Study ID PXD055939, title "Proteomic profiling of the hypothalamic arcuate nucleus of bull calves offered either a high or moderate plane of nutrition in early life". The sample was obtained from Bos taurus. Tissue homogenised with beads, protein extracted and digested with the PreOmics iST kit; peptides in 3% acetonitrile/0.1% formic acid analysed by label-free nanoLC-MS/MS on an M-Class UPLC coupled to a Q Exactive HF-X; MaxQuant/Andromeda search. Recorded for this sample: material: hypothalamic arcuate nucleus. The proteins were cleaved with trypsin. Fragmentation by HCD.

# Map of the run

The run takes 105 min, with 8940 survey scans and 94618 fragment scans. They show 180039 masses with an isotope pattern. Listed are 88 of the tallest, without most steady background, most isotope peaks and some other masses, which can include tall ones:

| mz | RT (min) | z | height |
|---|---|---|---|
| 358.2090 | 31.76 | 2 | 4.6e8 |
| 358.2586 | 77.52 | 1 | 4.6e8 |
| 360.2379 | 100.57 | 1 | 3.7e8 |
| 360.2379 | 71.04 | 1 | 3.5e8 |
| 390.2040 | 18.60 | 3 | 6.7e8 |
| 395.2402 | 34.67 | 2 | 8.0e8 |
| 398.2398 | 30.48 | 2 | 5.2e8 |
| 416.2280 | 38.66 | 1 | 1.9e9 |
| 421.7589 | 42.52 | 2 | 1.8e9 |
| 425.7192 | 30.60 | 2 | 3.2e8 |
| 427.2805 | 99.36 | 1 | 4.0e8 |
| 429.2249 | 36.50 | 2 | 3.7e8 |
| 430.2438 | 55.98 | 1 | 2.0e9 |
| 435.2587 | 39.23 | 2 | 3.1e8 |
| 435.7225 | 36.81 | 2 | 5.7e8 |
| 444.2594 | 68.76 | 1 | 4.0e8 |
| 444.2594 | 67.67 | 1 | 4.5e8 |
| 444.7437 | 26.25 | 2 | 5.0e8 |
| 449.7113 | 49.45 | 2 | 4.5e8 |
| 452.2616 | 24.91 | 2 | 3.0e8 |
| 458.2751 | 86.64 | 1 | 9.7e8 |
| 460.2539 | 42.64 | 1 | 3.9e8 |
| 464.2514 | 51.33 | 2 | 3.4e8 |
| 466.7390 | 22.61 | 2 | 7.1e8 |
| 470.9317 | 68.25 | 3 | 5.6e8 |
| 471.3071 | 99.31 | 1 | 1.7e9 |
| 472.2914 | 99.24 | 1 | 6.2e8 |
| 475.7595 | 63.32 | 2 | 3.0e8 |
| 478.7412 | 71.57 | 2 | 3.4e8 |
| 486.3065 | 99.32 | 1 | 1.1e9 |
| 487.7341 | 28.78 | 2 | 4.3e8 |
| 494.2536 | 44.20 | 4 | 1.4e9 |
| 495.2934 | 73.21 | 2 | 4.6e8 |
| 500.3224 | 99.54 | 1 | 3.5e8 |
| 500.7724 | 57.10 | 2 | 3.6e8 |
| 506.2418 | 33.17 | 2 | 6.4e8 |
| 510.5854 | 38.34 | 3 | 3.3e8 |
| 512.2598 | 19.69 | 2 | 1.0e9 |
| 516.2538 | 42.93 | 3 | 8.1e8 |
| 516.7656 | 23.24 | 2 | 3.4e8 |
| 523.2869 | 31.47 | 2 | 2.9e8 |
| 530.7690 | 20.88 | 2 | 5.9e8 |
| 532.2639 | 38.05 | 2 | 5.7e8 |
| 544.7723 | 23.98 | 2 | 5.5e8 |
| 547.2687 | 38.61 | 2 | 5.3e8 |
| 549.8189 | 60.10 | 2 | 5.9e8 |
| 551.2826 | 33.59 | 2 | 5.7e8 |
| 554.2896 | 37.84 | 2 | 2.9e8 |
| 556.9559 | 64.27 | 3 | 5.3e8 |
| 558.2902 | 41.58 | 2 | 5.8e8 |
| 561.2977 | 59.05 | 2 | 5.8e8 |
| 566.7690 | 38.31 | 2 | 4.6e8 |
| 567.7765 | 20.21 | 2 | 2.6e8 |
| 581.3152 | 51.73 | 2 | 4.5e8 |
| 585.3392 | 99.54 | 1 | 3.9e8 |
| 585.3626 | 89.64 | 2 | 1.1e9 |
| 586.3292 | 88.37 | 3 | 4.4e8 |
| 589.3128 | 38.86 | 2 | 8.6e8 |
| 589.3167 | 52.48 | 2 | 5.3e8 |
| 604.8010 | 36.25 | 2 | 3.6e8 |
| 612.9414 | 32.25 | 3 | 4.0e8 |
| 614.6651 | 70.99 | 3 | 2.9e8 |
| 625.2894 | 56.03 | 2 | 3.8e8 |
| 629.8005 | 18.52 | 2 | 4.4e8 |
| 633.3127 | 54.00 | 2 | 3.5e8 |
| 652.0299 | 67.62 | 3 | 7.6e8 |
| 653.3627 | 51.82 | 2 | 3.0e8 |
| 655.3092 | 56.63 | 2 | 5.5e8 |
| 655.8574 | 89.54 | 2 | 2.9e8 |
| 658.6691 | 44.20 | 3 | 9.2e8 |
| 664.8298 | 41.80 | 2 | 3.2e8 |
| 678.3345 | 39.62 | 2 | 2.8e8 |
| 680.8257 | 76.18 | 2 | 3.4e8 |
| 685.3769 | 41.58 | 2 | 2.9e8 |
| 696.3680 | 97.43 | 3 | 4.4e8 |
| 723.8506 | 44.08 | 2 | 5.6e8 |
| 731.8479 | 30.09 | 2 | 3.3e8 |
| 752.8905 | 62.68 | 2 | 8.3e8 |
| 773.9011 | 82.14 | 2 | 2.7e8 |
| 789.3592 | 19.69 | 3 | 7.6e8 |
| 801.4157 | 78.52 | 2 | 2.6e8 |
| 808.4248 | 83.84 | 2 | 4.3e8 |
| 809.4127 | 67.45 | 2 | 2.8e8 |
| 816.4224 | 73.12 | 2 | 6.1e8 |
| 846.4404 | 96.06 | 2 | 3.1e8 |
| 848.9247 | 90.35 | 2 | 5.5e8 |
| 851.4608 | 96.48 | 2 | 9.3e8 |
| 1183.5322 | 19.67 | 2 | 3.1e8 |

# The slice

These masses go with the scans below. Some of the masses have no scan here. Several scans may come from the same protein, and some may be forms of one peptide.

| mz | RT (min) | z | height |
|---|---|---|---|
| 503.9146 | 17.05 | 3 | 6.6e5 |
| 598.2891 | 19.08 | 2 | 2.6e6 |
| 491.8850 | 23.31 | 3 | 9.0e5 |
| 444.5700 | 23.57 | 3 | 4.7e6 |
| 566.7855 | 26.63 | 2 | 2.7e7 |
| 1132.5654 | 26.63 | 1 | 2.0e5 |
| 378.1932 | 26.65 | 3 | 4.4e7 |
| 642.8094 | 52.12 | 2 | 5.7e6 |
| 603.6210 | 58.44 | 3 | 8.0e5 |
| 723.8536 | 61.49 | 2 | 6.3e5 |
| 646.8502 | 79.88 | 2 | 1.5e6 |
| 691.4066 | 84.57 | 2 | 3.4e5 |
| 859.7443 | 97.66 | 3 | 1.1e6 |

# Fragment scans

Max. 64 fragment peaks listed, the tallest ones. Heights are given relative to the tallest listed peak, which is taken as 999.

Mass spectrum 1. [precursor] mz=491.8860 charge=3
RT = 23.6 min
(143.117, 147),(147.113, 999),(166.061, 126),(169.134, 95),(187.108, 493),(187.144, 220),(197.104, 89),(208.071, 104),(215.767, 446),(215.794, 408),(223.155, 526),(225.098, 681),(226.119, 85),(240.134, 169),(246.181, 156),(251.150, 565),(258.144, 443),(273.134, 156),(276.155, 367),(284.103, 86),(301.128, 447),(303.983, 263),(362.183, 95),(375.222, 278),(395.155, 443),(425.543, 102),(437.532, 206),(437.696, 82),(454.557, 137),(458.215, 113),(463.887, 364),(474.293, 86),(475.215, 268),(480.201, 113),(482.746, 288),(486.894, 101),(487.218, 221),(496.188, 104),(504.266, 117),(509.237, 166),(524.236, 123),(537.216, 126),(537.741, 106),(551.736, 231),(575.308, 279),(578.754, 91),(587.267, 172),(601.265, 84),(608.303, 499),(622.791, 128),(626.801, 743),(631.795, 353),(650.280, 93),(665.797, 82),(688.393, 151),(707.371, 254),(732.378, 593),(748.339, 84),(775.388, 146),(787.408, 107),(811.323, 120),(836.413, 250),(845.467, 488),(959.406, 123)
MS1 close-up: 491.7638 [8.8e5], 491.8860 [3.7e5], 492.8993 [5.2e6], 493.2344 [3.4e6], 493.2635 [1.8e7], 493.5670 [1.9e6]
Peak identities: none made
Best candidate: unidentified

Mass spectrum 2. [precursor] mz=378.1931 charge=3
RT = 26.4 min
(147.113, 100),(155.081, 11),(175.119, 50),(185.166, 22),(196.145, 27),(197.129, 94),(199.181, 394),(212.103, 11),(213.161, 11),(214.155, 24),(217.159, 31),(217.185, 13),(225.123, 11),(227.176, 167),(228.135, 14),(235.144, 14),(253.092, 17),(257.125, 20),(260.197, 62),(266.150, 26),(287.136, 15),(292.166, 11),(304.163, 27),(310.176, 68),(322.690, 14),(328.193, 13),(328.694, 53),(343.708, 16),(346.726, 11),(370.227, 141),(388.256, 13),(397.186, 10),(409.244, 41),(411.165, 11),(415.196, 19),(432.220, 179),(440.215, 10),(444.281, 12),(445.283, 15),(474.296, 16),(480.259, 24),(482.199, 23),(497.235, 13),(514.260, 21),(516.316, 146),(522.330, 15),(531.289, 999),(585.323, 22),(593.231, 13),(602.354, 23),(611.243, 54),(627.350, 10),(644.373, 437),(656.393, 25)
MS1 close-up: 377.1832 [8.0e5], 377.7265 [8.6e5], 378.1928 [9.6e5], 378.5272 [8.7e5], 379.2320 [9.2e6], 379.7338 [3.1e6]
Peak identities: 147.113 [y1], 292.166 [y2-H2O], 310.176 [y2], 409.244 [y3], 411.165 [b4], 482.199 [b5], 522.330 [y4], 593.231 [b6-H2O], 611.243 [b6]
Best candidate: TDHGAEIVYK (0.90)
Source protein: Microtubule-associated protein tau (MAPT, P29172)

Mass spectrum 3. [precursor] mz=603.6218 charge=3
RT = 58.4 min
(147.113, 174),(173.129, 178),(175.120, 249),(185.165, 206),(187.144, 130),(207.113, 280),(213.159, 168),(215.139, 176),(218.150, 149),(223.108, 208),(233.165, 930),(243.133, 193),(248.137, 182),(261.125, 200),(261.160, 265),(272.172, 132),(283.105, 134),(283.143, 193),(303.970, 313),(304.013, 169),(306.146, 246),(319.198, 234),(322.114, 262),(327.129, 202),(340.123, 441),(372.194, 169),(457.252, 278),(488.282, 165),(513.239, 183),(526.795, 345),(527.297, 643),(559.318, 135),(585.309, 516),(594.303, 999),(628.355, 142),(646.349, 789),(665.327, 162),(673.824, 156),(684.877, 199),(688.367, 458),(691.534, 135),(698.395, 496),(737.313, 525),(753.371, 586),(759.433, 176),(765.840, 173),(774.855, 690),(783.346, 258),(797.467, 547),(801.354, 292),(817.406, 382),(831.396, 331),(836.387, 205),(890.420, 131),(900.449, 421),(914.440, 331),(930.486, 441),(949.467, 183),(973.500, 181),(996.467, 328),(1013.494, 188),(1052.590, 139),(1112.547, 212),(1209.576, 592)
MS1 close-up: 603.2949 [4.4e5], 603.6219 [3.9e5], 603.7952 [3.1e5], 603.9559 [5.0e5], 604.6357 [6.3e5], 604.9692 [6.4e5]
Peak identities: 147.113 [y1], 218.150 [y2], 233.165 [a2], 261.160 [b2], 319.198 [y3], 322.114 [int(SDH-H2O)], 340.123 [int(SDH)], 673.824 [y11²⁺], 737.313 [y6], 774.855 [y13²⁺], 831.396 [y14²⁺], 836.387 [y7], 949.467 [y8], 1209.576 [y10]
Best candidate: FLSDHPYLVC[Carbamidomethyl]EETAK (0.99)
Source protein: Hsp90 co-chaperone Cdc37-like 1 (CDC37L1, A6H754)
Looks chimeric with: LHQYDGSIVVIQNPAR, charge 3, m/z 603.99; its peaks: 175.120 [y1], 457.252 [y4], 585.309 [y5], 698.395 [y6], 797.467 [y7], 801.354 [b7], 914.440 [b8]

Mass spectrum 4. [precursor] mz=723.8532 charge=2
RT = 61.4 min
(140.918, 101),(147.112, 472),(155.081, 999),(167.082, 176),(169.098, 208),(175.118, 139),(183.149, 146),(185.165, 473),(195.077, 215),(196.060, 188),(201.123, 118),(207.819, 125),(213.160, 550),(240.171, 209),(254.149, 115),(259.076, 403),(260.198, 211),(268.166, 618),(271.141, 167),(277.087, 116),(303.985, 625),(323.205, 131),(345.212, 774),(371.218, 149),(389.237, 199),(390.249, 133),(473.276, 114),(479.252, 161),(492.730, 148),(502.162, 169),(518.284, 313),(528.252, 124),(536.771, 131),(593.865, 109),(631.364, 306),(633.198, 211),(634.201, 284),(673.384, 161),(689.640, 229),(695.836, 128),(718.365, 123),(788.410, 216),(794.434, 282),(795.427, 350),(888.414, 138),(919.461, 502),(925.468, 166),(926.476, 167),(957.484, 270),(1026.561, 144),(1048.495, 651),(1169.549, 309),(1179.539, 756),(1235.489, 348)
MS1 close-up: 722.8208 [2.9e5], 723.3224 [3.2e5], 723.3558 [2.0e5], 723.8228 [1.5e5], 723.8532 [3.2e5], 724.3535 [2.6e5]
Peak identities: 147.112 [y1], 155.081 [b2], 240.171 [a3], 268.166 [b3], 345.212 [y3], 473.276 [y4], 528.252 [b5], 673.384 [y6], 788.410 [y7], 919.461 [y8], 1048.495 [y9], 1179.539 [y10]
Best candidate: GPIMEMN[Deamidated]SIQPTK (0.99)
Source protein: Solute carrier family 2, facilitated glucose transporter member 3 (SLC2A3, P58352)

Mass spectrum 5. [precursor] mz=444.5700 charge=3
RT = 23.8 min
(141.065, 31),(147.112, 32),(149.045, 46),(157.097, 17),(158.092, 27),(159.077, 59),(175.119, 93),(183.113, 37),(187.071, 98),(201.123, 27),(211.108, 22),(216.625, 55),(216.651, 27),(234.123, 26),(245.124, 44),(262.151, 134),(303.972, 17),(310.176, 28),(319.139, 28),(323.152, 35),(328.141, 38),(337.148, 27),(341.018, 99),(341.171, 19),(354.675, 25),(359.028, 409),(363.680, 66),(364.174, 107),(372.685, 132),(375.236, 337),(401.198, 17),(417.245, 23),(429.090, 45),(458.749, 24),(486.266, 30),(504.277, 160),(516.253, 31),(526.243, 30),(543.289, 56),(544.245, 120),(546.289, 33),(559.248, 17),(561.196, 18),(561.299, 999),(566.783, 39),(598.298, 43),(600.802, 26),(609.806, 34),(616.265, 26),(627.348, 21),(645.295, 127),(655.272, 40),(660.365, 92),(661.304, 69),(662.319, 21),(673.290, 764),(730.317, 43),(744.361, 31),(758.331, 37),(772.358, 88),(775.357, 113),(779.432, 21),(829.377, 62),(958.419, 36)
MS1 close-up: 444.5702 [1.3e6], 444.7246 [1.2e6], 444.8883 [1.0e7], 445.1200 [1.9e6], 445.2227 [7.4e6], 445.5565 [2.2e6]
Peak identities: 147.112 [y1], 183.113 [b2-NH3], 310.176 [y2], 341.171 [b7²⁺], 458.749 [y8²⁺], 516.253 [y9²⁺], 566.783 [y10²⁺], 779.432 [y7]
Best candidate: AKTDHGAEIVYK (0.90)
Source protein: Microtubule-associated protein tau (MAPT, P29172)

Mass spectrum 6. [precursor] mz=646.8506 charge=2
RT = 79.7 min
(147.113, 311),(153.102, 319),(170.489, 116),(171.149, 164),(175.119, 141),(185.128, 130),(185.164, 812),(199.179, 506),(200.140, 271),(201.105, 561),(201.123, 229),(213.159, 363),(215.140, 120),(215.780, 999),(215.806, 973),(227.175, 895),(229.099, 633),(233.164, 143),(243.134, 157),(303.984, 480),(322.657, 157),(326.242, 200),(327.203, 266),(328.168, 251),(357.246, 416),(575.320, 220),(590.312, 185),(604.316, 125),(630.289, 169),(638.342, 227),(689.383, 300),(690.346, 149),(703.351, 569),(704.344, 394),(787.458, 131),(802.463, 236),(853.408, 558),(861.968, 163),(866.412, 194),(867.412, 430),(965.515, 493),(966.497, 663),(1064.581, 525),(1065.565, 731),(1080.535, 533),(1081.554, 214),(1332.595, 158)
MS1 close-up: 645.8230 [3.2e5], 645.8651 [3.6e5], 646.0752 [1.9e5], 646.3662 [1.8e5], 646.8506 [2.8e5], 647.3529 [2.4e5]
Peak identities: 147.113 [y1], 185.164 [a2], 213.159 [b2], 327.203 [b3], 357.246 [y3], 575.320 [y5], 590.312 [y10²⁺], 638.342 [precursor-NH3²⁺], 690.346 [y6], 853.408 [y7], 966.497 [y8], 1080.535 [y9]
Best candidate: LVNIYDSMPLK (0.90); alternatively PMVYLVNLSEK (0.10)
Another sequence also explains some of the peaks.
Source protein: Exostosin-like 2 (EXTL2, A0AAA9TK62)

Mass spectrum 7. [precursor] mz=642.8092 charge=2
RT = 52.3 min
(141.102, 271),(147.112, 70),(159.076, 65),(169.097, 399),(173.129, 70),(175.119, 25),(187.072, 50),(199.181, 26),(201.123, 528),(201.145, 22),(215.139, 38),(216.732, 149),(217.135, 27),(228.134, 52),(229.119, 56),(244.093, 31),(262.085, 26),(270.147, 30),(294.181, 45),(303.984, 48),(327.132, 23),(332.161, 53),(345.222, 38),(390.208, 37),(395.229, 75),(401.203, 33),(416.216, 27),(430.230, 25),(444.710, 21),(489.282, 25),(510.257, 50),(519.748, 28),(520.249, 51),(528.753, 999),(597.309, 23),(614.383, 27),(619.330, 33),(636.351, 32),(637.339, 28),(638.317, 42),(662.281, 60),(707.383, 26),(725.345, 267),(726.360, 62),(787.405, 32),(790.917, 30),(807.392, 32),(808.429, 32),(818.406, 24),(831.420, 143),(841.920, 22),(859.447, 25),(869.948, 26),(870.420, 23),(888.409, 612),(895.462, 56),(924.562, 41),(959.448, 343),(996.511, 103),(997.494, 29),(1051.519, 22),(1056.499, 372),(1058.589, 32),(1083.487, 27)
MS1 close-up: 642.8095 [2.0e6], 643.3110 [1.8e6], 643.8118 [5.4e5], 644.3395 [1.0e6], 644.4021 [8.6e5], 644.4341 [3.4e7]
Peak identities: 141.102 [int(PA-CO)], 147.112 [y1], 169.097 [int(PA)], 201.123 [a2], 229.119 [b2], 244.093 [int(QD)], 294.181 [y2], 332.161 [int(PAY)], 395.229 [y3], 444.710 [y7²⁺], 510.257 [y4], 519.748 [y9-H2O²⁺], 528.753 [y9²⁺], 638.317 [y5], 662.281 [int(PAYSQD)], 725.345 [y6], 888.409 [y7], 959.448 [y8], 1056.499 [y9]
Best candidate: DIPAYSQDTFK (0.99)
Source protein: Dolichyl-diphosphooligosaccharide--protein glycosyltransferase subunit 1 (RPN1, A0AAA9TFB6)

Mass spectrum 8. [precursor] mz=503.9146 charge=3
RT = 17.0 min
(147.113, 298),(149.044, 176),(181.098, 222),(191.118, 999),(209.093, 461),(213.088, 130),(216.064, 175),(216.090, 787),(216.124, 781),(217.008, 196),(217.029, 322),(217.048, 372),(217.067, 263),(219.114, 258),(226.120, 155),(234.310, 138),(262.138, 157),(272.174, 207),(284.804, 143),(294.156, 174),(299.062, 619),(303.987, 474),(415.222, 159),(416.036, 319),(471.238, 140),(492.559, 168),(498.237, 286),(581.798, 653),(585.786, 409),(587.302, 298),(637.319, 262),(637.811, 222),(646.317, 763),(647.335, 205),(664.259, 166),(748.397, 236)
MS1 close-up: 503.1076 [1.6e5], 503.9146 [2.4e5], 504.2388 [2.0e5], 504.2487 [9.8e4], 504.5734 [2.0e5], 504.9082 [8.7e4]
Peak identities: 147.113 [y1], 191.118 [a2], 219.114 [b2], 498.237 [precursor-NH3³⁺], 581.798 [y11²⁺], 637.319 [y12-H2O²⁺], 637.811 [y12-NH3²⁺], 646.317 [y12²⁺], 748.397 [y7]
Best candidate: AFEGQTQTGTRGEK (0.90)
Source protein: Solute carrier family 2, facilitated glucose transporter member 3 (SLC2A3, P58352)

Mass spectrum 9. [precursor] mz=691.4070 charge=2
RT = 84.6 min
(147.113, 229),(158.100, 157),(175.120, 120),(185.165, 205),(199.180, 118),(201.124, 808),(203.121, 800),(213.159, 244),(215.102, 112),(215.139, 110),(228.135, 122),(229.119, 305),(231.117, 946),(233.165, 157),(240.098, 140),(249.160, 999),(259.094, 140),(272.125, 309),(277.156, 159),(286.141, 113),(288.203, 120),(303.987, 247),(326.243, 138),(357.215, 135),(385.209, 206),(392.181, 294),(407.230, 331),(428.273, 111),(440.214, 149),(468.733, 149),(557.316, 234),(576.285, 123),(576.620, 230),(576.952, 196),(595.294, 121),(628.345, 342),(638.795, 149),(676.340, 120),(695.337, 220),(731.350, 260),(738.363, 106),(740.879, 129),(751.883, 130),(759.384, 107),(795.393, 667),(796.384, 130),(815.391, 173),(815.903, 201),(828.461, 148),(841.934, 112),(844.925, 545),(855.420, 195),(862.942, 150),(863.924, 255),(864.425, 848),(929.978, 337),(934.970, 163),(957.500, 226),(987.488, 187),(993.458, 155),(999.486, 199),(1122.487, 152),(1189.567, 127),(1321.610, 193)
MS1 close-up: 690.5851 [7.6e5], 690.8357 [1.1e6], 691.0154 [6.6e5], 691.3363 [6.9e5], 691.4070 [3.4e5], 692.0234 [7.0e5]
Peak identities: 175.120 [y1], 185.165 [a2], 213.159 [b2], 288.203 [y2], 326.243 [b3], 628.345 [y5], 828.461 [y7], 957.500 [y8]
Best candidate: LVLVESIPQDLR (0.90)
Source protein: spleen exonuclease (PLD4, A0AAA9RYQ6)

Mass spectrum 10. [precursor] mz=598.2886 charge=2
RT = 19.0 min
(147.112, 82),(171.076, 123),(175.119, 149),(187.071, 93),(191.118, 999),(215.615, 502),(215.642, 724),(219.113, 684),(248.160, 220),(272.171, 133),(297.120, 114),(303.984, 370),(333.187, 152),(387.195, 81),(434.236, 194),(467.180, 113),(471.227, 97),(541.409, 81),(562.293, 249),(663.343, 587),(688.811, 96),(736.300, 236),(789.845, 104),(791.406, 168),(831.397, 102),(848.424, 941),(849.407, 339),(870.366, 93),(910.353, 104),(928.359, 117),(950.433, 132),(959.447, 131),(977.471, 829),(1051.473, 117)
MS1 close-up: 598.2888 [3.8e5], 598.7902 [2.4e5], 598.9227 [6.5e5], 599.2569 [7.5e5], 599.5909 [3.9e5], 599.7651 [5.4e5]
Peak identities: 175.119 [y1], 187.071 [int(EG)], 191.118 [a2], 219.113 [b2], 333.187 [y3], 387.195 [y7-H2O²⁺], 434.236 [y4], 562.293 [y5], 663.343 [y6], 791.406 [y7], 831.397 [y8-NH3], 848.424 [y8], 959.447 [y9-H2O], 977.471 [y9]
Best candidate: AFEGQTQTGTR (0.99)
Source protein: Solute carrier family 2, facilitated glucose transporter member 3 (SLC2A3, P58352)

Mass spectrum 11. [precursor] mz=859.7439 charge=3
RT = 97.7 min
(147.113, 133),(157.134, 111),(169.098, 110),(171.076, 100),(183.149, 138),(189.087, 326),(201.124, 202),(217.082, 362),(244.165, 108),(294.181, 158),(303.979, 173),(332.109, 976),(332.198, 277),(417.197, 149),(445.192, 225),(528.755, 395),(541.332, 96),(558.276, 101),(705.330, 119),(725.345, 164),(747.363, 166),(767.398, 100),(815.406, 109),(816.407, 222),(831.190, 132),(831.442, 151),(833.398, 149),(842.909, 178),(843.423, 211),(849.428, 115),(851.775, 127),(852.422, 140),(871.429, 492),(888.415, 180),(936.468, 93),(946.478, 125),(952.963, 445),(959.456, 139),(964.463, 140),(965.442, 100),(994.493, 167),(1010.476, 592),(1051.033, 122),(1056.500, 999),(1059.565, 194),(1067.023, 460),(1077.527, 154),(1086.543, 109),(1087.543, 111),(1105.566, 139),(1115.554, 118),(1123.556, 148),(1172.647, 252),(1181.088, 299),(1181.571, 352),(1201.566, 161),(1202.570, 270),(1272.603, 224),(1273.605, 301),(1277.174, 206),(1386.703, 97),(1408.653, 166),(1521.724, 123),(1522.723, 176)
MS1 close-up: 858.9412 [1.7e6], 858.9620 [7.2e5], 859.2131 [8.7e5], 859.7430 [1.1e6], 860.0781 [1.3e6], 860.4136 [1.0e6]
Compared with scan 7, this peptide measures about 1292.61 Da heavier. Shared peaks include that scan's y1, y2, y6, y7, y8, y9 and y9²⁺. Shifted by that mass: that scan's b2 to 1521.724 (b13 here).
Peak identities: 147.113 [y1], 169.098 [int(PA)], 189.087 [a2], 217.082 [b2], 294.181 [y2], 332.109 [b3], 417.197 [a4], 445.192 [b4], 528.755 [y9²⁺], 558.276 [b5], 725.345 [y6], 842.909 [y14²⁺], 871.429 [y15²⁺], 888.415 [y7], 952.963 [y16²⁺], 959.456 [y8], 1010.476 [y17²⁺], 1056.500 [y9], 1067.023 [y18²⁺], 1123.556 [y19²⁺], 1181.088 [y20²⁺], 1408.653 [b12], 1521.724 [b13], 1522.723 [b13 13C]
Best candidate: SEDLLDYGPFRDIPAYSQDTFK (0.99)
Source protein: Dolichyl-diphosphooligosaccharide--protein glycosyltransferase subunit 1 (RPN1, A0AAA9TFB6)

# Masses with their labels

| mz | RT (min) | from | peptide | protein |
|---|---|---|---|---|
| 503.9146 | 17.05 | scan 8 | AFEGQTQTGTRGEK | SLC2A3 |
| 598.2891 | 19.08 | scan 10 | AFEGQTQTGTR | SLC2A3 |
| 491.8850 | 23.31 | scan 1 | unassigned | - |
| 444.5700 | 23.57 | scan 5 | AKTDHGAEIVYK | MAPT |
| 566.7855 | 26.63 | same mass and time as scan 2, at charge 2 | TDHGAEIVYK | MAPT |
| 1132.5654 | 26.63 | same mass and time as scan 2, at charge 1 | TDHGAEIVYK | MAPT |
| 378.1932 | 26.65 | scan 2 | TDHGAEIVYK | MAPT |
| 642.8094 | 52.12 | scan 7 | DIPAYSQDTFK | RPN1 |
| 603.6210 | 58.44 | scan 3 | FLSDHPYLVC[Carbamidomethyl]EETAK | CDC37L1 |
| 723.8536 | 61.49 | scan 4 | GPIMEMN[Deamidated]SIQPTK | SLC2A3 |
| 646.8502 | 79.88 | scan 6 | LVNIYDSMPLK | EXTL2 |
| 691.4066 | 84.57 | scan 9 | LVLVESIPQDLR | PLD4 |
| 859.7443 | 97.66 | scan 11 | SEDLLDYGPFRDIPAYSQDTFK | RPN1 |

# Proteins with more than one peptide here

- Scans 2 and 5: 2 peptides of Microtubule-associated protein tau (MAPT, P29172). These scans cover residues 391-402 of its 448 residues.
- Scans 4, 8 and 10: 3 peptides of Solute carrier family 2, facilitated glucose transporter member 3 (SLC2A3, P58352). These scans cover residues 464-490 of its 494 residues.
- Scans 7 and 11: 2 peptides of Dolichyl-diphosphooligosaccharide--protein glycosyltransferase subunit 1 (RPN1, A0AAA9TFB6). These scans cover residues 289-310 of its 702 residues.